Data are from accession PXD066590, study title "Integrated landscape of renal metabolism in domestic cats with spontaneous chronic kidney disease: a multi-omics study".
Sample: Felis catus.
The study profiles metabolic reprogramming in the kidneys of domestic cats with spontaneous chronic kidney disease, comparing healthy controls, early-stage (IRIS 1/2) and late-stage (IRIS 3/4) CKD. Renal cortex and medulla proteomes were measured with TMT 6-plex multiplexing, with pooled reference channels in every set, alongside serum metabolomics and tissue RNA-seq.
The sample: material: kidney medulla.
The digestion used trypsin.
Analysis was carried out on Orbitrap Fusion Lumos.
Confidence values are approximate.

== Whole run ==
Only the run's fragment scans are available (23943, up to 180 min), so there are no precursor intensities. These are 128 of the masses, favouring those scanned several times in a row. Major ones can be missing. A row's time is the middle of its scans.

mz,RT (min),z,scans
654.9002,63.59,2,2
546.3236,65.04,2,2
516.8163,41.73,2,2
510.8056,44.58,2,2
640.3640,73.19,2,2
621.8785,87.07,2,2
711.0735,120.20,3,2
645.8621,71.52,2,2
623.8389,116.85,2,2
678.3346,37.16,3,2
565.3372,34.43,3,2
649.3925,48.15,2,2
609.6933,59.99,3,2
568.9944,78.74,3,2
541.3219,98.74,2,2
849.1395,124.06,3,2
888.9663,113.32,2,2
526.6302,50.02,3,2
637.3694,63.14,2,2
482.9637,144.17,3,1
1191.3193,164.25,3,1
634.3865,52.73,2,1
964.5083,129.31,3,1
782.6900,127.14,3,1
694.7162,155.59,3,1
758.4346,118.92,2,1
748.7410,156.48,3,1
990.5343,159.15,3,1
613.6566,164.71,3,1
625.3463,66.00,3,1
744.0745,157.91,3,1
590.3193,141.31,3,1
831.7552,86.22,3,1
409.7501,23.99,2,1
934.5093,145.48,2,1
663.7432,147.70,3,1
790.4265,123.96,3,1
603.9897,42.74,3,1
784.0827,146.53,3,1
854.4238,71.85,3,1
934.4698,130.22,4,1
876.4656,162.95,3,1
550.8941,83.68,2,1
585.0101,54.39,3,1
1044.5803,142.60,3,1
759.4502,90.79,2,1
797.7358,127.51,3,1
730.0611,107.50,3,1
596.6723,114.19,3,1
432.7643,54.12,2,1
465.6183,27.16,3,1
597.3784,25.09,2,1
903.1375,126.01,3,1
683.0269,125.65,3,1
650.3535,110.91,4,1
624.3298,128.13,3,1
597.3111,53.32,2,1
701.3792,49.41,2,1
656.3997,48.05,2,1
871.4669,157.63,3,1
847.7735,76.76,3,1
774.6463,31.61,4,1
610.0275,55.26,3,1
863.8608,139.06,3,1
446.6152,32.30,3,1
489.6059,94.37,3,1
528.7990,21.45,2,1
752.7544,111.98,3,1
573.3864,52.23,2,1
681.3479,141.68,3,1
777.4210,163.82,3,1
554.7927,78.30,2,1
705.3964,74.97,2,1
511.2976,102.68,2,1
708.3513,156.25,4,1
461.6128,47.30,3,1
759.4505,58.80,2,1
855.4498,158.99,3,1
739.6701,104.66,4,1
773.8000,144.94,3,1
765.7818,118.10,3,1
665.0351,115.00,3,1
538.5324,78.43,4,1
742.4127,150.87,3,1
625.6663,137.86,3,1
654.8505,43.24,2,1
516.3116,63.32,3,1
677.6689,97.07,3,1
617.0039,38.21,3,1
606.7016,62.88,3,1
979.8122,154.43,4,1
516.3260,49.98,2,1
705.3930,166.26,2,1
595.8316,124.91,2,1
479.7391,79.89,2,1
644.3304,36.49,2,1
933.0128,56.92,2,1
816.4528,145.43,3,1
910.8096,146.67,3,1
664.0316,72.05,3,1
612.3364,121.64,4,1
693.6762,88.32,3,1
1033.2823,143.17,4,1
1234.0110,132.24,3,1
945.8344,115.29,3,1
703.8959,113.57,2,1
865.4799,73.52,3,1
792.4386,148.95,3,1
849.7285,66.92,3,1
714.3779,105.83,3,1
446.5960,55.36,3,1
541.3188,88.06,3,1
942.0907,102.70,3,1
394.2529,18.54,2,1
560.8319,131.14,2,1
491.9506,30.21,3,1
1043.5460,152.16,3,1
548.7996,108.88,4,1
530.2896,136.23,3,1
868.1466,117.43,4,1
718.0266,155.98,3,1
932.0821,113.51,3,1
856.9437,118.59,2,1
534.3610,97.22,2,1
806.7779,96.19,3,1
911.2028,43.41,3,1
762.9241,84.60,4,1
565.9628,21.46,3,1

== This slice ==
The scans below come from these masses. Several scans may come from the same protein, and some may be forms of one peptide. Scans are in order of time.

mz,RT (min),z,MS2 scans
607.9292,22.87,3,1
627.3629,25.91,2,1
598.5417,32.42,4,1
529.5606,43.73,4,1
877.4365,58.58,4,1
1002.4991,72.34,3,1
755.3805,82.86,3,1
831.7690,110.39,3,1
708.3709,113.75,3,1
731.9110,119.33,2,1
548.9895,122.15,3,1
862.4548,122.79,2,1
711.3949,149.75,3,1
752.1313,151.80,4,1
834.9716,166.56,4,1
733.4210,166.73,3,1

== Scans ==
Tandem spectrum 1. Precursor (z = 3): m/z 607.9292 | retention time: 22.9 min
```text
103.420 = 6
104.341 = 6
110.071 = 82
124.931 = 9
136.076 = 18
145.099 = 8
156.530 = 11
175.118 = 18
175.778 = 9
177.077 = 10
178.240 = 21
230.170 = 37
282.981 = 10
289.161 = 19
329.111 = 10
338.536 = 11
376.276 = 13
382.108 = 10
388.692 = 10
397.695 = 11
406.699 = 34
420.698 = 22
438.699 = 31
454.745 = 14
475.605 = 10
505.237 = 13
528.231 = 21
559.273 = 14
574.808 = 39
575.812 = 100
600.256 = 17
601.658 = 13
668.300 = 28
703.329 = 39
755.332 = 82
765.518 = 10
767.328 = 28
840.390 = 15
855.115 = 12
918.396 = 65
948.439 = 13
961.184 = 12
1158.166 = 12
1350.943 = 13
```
Candidate peptides:
1) (tmt)-M(ox)MN(deam)GSHYSYSENR: 90%
What each peak is:
175.118: y(1)
289.161: y(2)
505.237: y(4)
668.300: y(5)
755.332: y(6)
918.396: y(7)
528.231: y(8)^2+
600.256: y(10)^2+
767.328: b(5)
559.273: b(3)-CH4SO
703.329: b(5)-CH4SO
840.390: b(6)-CH4SO
110.071: immonium H
136.076: immonium Y
230.170: whole tag

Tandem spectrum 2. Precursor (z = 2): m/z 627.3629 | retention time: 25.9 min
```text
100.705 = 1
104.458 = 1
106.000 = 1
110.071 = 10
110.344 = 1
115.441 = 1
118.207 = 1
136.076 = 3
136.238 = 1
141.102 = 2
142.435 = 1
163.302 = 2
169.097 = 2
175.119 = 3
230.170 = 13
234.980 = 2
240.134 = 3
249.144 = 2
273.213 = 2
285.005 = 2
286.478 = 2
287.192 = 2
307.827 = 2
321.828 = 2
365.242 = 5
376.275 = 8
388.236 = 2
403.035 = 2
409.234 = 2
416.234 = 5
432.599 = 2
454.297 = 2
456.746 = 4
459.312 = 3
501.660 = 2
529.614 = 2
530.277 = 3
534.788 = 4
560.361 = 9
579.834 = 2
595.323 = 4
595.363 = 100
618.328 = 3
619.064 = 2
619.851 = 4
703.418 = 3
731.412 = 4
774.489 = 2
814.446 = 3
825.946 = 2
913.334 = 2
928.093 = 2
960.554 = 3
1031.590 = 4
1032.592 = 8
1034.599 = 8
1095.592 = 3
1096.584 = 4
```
Candidate peptides:
1) (tmt)-GETTLM(ox)K(tmt): 90%
What each peak is:
376.275: y(1)
287.192: b(1)
416.234: b(2)
618.328: b(4)
731.412: b(5)
459.312: y(2)-CH4SO
774.489: y(5)-CH4SO
814.446: b(6)-CH4SO
388.236: a(2)
703.418: a(5)
595.363: p-CH4SO^2+
230.170: whole tag

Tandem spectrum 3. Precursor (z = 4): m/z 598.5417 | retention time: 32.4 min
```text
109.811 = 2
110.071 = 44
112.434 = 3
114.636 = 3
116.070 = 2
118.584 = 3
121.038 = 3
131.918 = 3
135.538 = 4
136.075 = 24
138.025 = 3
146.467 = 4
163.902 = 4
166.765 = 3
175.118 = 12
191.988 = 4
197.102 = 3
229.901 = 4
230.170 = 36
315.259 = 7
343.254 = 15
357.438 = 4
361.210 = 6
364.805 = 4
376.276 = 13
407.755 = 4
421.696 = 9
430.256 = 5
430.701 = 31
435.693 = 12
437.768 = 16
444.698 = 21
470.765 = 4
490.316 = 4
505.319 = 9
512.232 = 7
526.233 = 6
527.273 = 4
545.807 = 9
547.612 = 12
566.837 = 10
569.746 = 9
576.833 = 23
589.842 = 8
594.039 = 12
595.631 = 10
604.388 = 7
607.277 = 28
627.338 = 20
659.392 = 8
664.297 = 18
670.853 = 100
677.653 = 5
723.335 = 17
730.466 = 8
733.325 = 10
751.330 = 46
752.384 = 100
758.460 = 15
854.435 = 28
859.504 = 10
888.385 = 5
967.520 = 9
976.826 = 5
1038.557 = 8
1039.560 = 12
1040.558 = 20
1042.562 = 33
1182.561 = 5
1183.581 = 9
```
Candidate peptides:
1) (tmt)-MMN(deam)GSHYSYSENRVEK(tmt): 98%
What each peak is:
376.276: y(1)
505.319: y(2)
604.388: y(3)
437.768: y(5)^2+
545.807: y(7)^2+
627.338: y(8)^2+
670.853: y(9)^2+
752.384: y(10)^2+
547.612: y(11)^3+
595.631: y(13)^3+
677.653: y(15)^3+
361.210: b(1)
607.277: b(3)
664.297: b(4)
751.330: b(5)
888.385: b(6)
444.698: b(6)^2+
526.233: b(7)^2+
569.746: b(8)^2+
733.325: b(5)-H2O
435.693: b(6)-H2O^2+
723.335: a(5)
594.039: p-H2O^4+
110.071: immonium H
136.075: immonium Y
230.170: whole tag

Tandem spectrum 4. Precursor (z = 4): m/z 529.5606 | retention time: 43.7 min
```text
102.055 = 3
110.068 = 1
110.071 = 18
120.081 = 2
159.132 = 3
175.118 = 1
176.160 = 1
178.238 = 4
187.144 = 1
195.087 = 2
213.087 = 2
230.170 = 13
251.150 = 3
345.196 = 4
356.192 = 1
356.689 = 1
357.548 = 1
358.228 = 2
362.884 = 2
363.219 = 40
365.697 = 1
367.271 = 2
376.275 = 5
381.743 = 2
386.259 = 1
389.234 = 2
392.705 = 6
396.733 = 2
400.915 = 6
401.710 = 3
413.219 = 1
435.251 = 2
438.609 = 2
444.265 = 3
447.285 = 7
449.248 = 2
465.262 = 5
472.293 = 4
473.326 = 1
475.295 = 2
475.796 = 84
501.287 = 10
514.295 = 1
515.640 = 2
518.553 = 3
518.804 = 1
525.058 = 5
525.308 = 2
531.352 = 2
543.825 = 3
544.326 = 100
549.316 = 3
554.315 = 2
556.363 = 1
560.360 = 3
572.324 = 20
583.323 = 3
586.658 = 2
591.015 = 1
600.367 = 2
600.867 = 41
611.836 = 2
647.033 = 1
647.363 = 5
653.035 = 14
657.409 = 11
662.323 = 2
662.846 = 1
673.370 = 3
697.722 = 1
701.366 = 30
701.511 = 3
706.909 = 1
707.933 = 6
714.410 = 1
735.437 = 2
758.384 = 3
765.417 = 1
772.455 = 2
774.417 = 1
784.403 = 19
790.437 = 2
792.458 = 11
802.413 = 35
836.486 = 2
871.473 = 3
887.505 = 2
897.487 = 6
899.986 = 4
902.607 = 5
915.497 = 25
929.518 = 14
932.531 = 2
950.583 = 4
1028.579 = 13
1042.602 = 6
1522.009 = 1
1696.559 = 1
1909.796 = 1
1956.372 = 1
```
Candidate peptides:
1) (tmt)-DVGAETLLHGC(cam)K(tmt)K(tmt): 99%
What each peak is:
376.275: y(1)
367.271: y(2)^2+
447.285: y(3)^2+
950.583: y(4)
475.796: y(4)^2+
544.326: y(5)^2+
363.219: y(5)^3+
600.867: y(6)^2+
400.915: y(6)^3+
657.409: y(7)^2+
438.609: y(7)^3+
707.933: y(8)^2+
472.293: y(8)^3+
772.455: y(9)^2+
836.486: y(11)^2+
591.015: y(12)^3+
345.196: b(1)
444.265: b(2)
501.287: b(3)
572.324: b(4)
701.366: b(5)
802.413: b(6)
915.497: b(7)
1028.579: b(8)
583.323: b(9)^2+
611.836: b(10)^2+
554.315: b(4)-H2O
784.403: b(6)-H2O
897.487: b(7)-H2O
673.370: a(5)
774.417: a(6)
887.505: a(7)
525.058: p-H2O^4+
525.308: p-NH3^4+
195.087: HG internal
251.150: LH internal
102.055: immonium E
110.071: immonium H
230.170: whole tag

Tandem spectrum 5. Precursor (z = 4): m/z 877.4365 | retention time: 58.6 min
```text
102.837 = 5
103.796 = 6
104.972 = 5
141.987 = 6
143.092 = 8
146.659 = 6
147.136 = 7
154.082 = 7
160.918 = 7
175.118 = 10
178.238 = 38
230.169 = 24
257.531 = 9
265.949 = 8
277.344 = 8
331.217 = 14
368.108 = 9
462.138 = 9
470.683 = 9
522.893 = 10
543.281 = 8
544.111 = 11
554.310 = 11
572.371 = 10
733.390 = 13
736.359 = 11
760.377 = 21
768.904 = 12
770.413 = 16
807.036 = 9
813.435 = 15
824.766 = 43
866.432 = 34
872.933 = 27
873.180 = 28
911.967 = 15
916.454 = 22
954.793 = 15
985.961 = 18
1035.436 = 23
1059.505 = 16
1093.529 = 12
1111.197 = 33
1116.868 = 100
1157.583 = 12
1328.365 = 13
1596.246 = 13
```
Candidate peptides:
1) (tmt)-TWQDC(cam)DYK(tmt)ESAQAATGEC(cam)SATVGK(tmt)R: 90%
What each peak is:
175.118: y(1)
554.310: y(8)^2+
733.390: y(12)^2+
768.904: y(13)^2+
911.967: y(16)^2+
770.413: y(18)^3+
824.766: y(19)^3+
916.454: y(21)^3+
954.793: y(22)^3+
1059.505: y(24)^3+
331.217: b(1)
760.377: b(4)
1035.436: b(6)
985.961: b(12)^2+
572.371: y(3)-NH3
872.933: p-H2O^4+
873.180: p-NH3^4+
230.169: whole tag

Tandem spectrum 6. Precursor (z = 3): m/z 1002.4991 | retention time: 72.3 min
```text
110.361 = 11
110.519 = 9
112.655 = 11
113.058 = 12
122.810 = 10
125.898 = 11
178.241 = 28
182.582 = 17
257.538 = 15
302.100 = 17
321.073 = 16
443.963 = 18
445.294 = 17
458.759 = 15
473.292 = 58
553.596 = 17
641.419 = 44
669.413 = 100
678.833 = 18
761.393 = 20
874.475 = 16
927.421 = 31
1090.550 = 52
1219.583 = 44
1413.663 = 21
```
Candidate peptides:
1) (tmt)-ATAPVPTVGEGYGYGHESELSQASAAAR: 90%
What each peak is:
761.393: y(8)
874.475: y(9)
1090.550: y(11)
1219.583: y(12)
678.833: y(13)^2+
1413.663: y(14)
927.421: y(18)^2+
473.292: b(3)
669.413: b(5)
445.294: a(3)
641.419: a(5)

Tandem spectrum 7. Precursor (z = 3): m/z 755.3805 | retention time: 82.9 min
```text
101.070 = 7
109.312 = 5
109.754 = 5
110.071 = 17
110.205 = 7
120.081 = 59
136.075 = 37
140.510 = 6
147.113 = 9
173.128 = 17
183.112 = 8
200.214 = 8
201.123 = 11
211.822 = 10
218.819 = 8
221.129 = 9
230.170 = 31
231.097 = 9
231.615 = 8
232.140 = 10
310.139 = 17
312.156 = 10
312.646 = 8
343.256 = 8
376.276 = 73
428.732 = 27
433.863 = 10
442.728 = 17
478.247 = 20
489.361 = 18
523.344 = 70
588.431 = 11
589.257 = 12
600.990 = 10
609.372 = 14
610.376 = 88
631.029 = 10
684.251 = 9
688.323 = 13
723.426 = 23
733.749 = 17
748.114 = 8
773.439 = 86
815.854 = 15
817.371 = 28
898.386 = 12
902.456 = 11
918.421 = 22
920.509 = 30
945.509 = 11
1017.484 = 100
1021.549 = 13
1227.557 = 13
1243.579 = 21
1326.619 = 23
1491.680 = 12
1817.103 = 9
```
Candidate peptides:
1) VTEVTRTDDPETFYSFK(tmt): 99%
What each peak is:
376.276: y(1)
523.344: y(2)
610.376: y(3)
773.439: y(4)
920.509: y(5)
1021.549: y(6)
201.123: b(2)
902.456: b(8)
1017.484: b(9)
1243.579: b(11)
183.112: b(2)-H2O
312.156: b(3)-H2O
442.728: b(8)-H2O^2+
1326.619: b(12)-H2O
173.128: a(2)
231.097: TE internal
120.081: immonium F
136.075: immonium Y
230.170: whole tag

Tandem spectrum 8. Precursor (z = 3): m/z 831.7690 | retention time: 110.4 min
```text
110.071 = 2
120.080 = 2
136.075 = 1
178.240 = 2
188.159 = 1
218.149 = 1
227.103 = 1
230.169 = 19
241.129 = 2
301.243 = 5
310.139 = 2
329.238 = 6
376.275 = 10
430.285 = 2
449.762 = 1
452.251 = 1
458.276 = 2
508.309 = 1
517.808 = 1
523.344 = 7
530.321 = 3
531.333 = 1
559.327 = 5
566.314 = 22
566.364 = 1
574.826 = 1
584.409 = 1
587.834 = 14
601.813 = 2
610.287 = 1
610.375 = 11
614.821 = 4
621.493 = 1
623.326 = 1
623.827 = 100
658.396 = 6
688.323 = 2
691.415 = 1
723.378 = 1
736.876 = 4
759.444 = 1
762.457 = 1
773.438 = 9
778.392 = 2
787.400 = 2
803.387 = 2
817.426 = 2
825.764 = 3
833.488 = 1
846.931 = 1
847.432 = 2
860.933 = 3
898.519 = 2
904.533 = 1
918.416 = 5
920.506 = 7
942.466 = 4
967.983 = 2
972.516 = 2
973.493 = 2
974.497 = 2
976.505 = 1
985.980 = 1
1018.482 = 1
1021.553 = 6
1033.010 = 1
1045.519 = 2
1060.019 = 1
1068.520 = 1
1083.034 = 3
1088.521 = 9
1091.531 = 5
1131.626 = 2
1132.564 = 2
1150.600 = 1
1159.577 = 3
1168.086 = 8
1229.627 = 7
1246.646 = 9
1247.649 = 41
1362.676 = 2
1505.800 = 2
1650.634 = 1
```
Against scan 7, this peptide measures about 229.17 Da heavier. Recurring here: scan 7's y(1), y(2), y(3), y(4), y(5) and y(6). Shifted by that mass: scan 7's b(2) to 430.285, b(8) to 1131.626, b(9) to 1246.646.
Candidate peptides:
1) (tmt)-VTEVTRTDDPETFYSFK(tmt): 99%
What each peak is:
376.275: y(1)
523.344: y(2)
610.375: y(3)
773.438: y(4)
920.506: y(5)
1021.553: y(6)
1150.600: y(7)
1247.649: y(8)
1362.676: y(9)
967.983: y(14)^2+
1083.034: y(16)^2+
329.238: b(1)
430.285: b(2)
559.327: b(3)
658.396: b(4)
759.444: b(5)
458.276: b(6)^2+
1131.626: b(8)
566.314: b(8)^2+
1246.646: b(9)
623.827: b(9)^2+
736.876: b(11)^2+
787.400: b(12)^2+
860.933: b(13)^2+
942.466: b(14)^2+
985.980: b(15)^2+
898.519: b(6)-NH3
449.762: b(6)-NH3^2+
1229.627: b(9)-NH3
614.821: b(9)-H2O^2+
778.392: b(12)-H2O^2+
301.243: a(1)
531.333: a(3)
825.764: p-H2O^3+
227.103: PE internal
120.080: immonium F
136.075: immonium Y
230.169: whole tag

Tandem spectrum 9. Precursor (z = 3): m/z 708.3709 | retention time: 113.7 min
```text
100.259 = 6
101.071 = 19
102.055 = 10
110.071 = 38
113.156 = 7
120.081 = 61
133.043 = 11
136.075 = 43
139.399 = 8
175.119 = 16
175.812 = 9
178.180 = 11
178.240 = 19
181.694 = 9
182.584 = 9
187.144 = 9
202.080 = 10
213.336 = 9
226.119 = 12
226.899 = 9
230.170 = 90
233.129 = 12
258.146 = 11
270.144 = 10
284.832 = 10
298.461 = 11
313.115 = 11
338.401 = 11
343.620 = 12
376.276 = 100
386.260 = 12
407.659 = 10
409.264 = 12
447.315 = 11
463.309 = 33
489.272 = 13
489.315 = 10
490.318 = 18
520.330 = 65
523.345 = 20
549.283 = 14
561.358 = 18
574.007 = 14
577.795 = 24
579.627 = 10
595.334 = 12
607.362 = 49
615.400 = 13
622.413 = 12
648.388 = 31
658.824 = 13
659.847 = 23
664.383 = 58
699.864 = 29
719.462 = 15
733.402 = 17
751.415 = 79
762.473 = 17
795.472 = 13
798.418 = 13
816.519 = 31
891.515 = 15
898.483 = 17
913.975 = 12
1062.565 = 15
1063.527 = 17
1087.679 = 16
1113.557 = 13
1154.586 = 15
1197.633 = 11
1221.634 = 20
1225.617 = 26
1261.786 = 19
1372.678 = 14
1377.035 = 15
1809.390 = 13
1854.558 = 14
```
Candidate peptides:
1) YPSLSLHGIEGAFSGSGSK(tmt): 99%
What each peak is:
376.276: y(1)
463.309: y(2)
520.330: y(3)
607.362: y(4)
664.383: y(5)
751.415: y(6)
898.483: y(7)
798.418: b(7)
549.283: b(10)^2+
1154.586: b(11)
577.795: b(11)^2+
1225.617: b(12)
1372.678: b(13)
733.402: y(6)-H2O
233.129: a(2)
1197.633: a(12)
202.080: GSG internal
102.055: immonium E
110.071: immonium H
120.081: immonium F
136.075: immonium Y
230.170: whole tag

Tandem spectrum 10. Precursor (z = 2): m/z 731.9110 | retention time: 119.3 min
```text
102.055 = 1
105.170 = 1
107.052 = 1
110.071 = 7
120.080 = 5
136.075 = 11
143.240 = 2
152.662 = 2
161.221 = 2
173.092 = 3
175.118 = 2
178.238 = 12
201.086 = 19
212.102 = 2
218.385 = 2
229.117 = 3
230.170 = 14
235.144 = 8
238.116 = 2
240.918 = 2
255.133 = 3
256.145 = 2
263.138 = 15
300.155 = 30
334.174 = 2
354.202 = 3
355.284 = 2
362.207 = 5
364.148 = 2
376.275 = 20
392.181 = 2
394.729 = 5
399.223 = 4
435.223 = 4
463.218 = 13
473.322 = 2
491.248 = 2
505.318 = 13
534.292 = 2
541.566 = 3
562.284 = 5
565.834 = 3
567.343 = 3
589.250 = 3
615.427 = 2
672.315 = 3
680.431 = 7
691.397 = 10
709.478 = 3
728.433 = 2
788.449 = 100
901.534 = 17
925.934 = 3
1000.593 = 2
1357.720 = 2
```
Candidate peptides:
1) AEVYVIPWEK(tmt): 99%
What each peak is:
376.275: y(1)
505.318: y(2)
691.397: y(3)
788.449: y(4)
901.534: y(5)
1000.593: y(6)
201.086: b(2)
300.155: b(3)
463.218: b(4)
562.284: b(5)
173.092: a(2)
435.223: a(4)
534.292: a(5)
229.117: EV internal
235.144: VY-CO internal
263.138: VY internal
362.207: VYV internal
392.181: EVY internal
491.248: EVYV internal
102.055: immonium E
136.075: immonium Y
230.170: whole tag

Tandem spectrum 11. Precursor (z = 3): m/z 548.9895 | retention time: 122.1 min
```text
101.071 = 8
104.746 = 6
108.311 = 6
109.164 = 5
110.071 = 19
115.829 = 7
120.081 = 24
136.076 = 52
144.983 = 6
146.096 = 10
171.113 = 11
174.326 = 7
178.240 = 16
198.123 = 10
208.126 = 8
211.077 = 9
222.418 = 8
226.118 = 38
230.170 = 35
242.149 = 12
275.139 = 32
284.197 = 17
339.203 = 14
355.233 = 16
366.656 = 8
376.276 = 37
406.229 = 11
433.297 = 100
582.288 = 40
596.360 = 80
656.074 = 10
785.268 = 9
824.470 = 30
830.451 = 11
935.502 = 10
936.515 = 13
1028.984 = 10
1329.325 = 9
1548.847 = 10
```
Candidate peptides:
1) LGLAPQIQDLYGK(tmt): 99%
What each peak is:
376.276: y(1)
433.297: y(2)
596.360: y(3)
824.470: y(5)
171.113: b(2)
284.197: b(3)
355.233: b(4)
936.515: b(9)
935.502: y(6)-NH3
198.123: PQ-CO internal
226.118: PQ internal
242.149: QI internal
339.203: PQI internal
582.288: PQIQD internal
101.071: immonium Q
136.076: immonium Y
230.170: whole tag

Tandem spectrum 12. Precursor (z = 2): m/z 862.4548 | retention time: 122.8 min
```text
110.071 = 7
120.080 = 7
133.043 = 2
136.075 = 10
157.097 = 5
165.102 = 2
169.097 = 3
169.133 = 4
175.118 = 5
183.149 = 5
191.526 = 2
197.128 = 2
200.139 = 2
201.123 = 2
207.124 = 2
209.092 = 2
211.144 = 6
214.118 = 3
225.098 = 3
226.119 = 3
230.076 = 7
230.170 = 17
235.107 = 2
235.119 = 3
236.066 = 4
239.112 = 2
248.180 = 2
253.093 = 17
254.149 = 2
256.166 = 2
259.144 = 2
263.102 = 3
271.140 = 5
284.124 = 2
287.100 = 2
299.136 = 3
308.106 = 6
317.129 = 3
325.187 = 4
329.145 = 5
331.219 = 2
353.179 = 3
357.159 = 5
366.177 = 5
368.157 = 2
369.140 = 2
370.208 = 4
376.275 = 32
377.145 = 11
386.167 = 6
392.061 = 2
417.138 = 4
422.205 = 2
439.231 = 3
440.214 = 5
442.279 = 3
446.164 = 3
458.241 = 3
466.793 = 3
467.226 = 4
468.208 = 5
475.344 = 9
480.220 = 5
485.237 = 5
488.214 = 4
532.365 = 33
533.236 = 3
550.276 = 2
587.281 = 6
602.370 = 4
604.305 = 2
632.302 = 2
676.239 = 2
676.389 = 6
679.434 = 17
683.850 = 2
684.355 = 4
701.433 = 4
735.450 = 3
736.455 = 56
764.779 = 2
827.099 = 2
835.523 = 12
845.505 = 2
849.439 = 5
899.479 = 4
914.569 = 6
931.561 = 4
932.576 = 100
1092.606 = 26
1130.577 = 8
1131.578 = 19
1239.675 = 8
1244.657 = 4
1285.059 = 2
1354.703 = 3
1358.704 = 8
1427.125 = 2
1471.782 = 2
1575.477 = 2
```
Candidate peptides:
1) VGVNDFC(cam)PVGFGVK(tmt): 99%
What each peak is:
376.275: y(1)
475.344: y(2)
532.365: y(3)
679.434: y(4)
736.455: y(5)
835.523: y(6)
932.576: y(7)
466.793: y(7)^2+
1092.606: y(8)
1239.675: y(9)
1354.703: y(10)
157.097: b(2)
256.166: b(3)
370.208: b(4)
485.237: b(5)
632.302: b(6)
353.179: b(4)-NH3
467.226: b(5)-H2O
468.208: b(5)-NH3
604.305: a(6)
169.133: PV-CO internal
197.128: PV internal
214.118: VN internal
230.076: ND internal
235.107: DF-CO internal
254.149: PVG internal
263.102: DF internal
271.140: GVN internal
308.106: FC(cam) internal
329.145: VND internal
357.159: C(cam)PV internal
377.145: NDF internal
386.167: GVND internal
458.241: PVGFG internal
120.080: immonium F
133.043: immonium C(cam)
230.170: whole tag

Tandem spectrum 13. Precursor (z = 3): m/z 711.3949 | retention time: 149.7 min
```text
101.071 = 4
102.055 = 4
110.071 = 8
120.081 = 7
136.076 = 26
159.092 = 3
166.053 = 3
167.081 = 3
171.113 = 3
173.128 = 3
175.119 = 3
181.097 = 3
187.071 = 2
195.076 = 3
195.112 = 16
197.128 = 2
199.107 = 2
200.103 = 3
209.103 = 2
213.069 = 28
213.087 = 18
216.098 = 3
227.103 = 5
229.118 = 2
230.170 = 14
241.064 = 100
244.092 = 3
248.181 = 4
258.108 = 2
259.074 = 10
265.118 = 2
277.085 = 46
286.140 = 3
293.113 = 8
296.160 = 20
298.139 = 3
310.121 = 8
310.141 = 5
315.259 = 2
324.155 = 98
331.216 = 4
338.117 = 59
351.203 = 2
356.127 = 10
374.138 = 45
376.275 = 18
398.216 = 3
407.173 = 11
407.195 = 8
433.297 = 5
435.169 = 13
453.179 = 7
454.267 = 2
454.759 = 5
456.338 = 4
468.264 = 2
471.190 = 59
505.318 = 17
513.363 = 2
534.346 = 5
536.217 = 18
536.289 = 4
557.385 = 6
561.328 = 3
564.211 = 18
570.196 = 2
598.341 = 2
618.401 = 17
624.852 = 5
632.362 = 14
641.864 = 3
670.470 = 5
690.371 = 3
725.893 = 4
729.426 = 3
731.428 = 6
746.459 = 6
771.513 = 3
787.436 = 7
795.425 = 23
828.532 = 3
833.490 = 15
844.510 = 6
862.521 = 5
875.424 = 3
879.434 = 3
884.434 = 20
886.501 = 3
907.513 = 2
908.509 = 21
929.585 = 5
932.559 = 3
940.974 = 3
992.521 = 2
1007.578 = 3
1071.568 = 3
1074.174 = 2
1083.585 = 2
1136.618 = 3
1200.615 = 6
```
Candidate peptides:
1) (tmt)-M(ox)LAAYLYEVSQLEK(tmt): 99%
What each peak is:
376.275: y(1)
505.318: y(2)
618.401: y(3)
746.459: y(4)
833.490: y(5)
932.559: y(6)
561.328: b(3)
632.362: b(4)
795.425: b(5)
908.509: b(6)
1071.568: b(7)
1200.615: b(8)
729.426: y(4)-NH3
731.428: b(5)-CH4SO
844.510: b(6)-CH4SO
1007.578: b(7)-CH4SO
1136.618: b(8)-CH4SO
101.071: immonium Q
102.055: immonium E
136.076: immonium Y
230.170: whole tag

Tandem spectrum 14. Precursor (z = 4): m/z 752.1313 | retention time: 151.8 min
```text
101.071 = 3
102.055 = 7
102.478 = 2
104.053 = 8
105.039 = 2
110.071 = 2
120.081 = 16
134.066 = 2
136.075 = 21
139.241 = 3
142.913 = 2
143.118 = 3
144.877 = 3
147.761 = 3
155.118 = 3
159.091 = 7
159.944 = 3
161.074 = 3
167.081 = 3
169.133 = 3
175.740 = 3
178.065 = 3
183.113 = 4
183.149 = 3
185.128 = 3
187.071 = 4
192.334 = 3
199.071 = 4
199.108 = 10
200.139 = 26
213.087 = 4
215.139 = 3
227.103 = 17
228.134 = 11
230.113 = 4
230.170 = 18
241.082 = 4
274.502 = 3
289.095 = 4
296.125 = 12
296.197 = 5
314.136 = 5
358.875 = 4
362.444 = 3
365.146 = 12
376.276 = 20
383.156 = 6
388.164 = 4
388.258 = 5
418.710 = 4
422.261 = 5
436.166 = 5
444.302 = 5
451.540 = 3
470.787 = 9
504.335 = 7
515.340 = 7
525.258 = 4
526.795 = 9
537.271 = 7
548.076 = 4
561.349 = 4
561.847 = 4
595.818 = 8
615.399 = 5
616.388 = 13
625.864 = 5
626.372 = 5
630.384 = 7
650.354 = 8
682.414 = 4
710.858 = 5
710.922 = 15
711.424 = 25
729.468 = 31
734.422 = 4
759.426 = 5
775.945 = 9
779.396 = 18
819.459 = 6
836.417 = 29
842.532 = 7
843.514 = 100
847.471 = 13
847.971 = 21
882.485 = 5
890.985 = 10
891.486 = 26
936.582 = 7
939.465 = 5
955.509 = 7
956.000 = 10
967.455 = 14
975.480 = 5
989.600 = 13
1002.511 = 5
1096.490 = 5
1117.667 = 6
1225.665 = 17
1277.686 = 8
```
Candidate peptides:
1) (tmt)-FC(cam)LEGMEESGSEGLEELIFSRK(tmt): 99%
What each peak is:
376.276: y(1)
561.349: y(7)^2+
625.864: y(8)^2+
682.414: y(9)^2+
710.922: y(10)^2+
847.471: y(13)^2+
890.985: y(14)^2+
955.509: y(15)^2+
537.271: b(2)
650.354: b(3)
779.396: b(4)
836.417: b(5)
967.455: b(6)
1096.490: b(7)
939.465: a(6)
1002.511: p^3+
102.055: immonium E
104.053: immonium M
120.081: immonium F
230.170: whole tag
561.847: y(7)^2+ isotope
711.424: y(10)^2+ isotope
847.971: y(13)^2+ isotope

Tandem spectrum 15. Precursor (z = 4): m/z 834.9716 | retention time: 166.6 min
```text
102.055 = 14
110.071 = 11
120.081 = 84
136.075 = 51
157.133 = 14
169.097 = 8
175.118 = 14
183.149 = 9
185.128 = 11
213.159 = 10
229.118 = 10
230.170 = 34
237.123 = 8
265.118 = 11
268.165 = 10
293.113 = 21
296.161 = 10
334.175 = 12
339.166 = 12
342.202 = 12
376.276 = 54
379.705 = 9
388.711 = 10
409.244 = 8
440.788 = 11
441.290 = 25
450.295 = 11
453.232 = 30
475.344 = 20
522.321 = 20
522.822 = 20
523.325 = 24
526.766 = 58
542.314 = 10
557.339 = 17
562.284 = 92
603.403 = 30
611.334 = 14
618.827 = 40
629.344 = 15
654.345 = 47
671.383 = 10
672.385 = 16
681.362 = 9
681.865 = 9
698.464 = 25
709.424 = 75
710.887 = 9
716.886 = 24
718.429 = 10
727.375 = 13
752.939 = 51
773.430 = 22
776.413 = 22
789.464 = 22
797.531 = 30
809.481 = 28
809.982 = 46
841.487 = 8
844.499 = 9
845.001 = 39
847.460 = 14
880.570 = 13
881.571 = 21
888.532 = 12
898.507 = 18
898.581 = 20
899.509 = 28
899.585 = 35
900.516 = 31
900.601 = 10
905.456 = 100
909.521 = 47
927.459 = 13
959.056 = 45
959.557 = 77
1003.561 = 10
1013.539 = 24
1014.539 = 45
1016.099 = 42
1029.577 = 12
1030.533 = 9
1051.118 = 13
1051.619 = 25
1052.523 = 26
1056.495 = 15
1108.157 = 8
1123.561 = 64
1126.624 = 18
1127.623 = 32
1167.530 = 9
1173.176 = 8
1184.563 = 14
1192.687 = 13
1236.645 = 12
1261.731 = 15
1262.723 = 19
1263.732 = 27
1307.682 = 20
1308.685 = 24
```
Candidate peptides:
1) (tmt)-GPGTSFEFALAIVEALSGK(tmt)DVADQVK(tmt): 99%
What each peak is:
376.276: y(1)
475.344: y(2)
603.403: y(3)
718.429: y(4)
789.464: y(5)
888.532: y(6)
1003.561: y(7)
709.424: y(9)^2+
752.939: y(10)^2+
809.481: y(11)^2+
845.001: y(12)^2+
909.521: y(13)^2+
959.056: y(14)^2+
1051.118: y(16)^2+
542.314: b(4)
629.344: b(5)
776.413: b(6)
905.456: b(7)
1052.523: b(8)
1123.561: b(9)
1236.645: b(10)
1307.682: b(11)
900.516: y(13)-H2O^2+
611.334: b(5)-H2O
342.202: IVE internal
102.055: immonium E
120.081: immonium F
230.170: whole tag
809.982: y(11)^2+ isotope
959.557: y(14)^2+ isotope
1051.619: y(16)^2+ isotope
1308.685: b(11) isotope
Probable second peptide in the scan: (tmt)-LLLEVTYEAILDGGINPATLR (3+), giving y(1) 175.118, y(5) 557.339, y(6) 671.383, b(4) 698.464, b(5) 797.531, y(8) 841.487, y(9) 898.507, b(6) 898.581, y(10) 1013.539, y(11) 1126.624, b(9) 1261.731

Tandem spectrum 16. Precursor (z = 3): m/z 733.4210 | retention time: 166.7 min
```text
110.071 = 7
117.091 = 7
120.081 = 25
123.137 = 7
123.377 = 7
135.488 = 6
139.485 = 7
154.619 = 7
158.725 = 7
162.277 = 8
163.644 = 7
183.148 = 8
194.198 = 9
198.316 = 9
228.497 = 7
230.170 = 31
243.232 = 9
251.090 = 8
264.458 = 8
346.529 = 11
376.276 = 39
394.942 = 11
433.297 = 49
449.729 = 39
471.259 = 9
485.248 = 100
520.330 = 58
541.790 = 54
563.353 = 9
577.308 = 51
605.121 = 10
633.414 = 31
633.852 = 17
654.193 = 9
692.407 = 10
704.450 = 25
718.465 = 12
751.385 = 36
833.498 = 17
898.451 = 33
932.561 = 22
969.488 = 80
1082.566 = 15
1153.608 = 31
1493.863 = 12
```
Candidate peptides:
1) (tmt)-GTSFEFALAIVEALSGK(tmt): 99%
What each peak is:
376.276: y(1)
433.297: y(2)
520.330: y(3)
633.414: y(4)
704.450: y(5)
833.498: y(6)
932.561: y(7)
751.385: b(5)
898.451: b(6)
969.488: b(7)
1082.566: b(8)
1153.608: b(9)
120.081: immonium F
230.170: whole tag

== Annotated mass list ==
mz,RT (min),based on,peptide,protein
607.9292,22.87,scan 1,(tmt)-M(ox)MN(deam)GSHYSYSENR,PARK7
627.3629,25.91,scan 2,(tmt)-GETTLM(ox)K(tmt),KNG1
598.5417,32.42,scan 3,(tmt)-MMN(deam)GSHYSYSENRVEK(tmt),PARK7
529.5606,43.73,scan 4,(tmt)-DVGAETLLHGC(cam)K(tmt)K(tmt),CNDP2
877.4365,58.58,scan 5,(tmt)-TWQDC(cam)DYK(tmt)ESAQAATGEC(cam)SATVGK(tmt)R,KNG1
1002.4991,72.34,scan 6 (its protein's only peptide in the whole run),(tmt)-ATAPVPTVGEGYGYGHESELSQASAAAR,RBM14 (rests on one peptide)
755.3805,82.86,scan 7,VTEVTRTDDPETFYSFK(tmt),KNG1
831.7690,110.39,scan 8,(tmt)-VTEVTRTDDPETFYSFK(tmt),KNG1
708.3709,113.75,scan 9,YPSLSLHGIEGAFSGSGSK(tmt),CNDP2
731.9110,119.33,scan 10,AEVYVIPWEK(tmt),KNG1
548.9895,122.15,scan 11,LGLAPQIQDLYGK(tmt),IQGAP1
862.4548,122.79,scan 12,VGVNDFC(cam)PVGFGVK(tmt),ATP2B3
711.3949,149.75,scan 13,(tmt)-M(ox)LAAYLYEVSQLEK(tmt),CNDP2
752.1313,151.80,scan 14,(tmt)-FC(cam)LEGMEESGSEGLEELIFSRK(tmt),CNDP2
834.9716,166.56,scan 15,(tmt)-GPGTSFEFALAIVEALSGK(tmt)DVADQVK(tmt),PARK7
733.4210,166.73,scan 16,(tmt)-GTSFEFALAIVEALSGK(tmt),PARK7

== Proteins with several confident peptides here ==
- Scans 1, 3, 15 and 16: 4 peptides of DJ-1/PfpI domain-containing protein (PARK7, A0ABI7ZWL6). These scans cover residues 113-128 and 137-162 of its 169 residues.
- Scans 2, 5, 7, 8 and 10: 4 peptides of Cystatin kininogen-type domain-containing protein (KNG1, A0ABI7ZEX4). These scans cover residues 59-75, 90-114, 353-362 and 374-380 of its 644 residues.
- Scans 4, 9, 13 and 14: 4 peptides of Cytosolic non-specific dipeptidase (CNDP2, A0ABI7X4T6). These scans cover residues 160-181, 290-302, 311-329 and 462-475 of its 475 residues.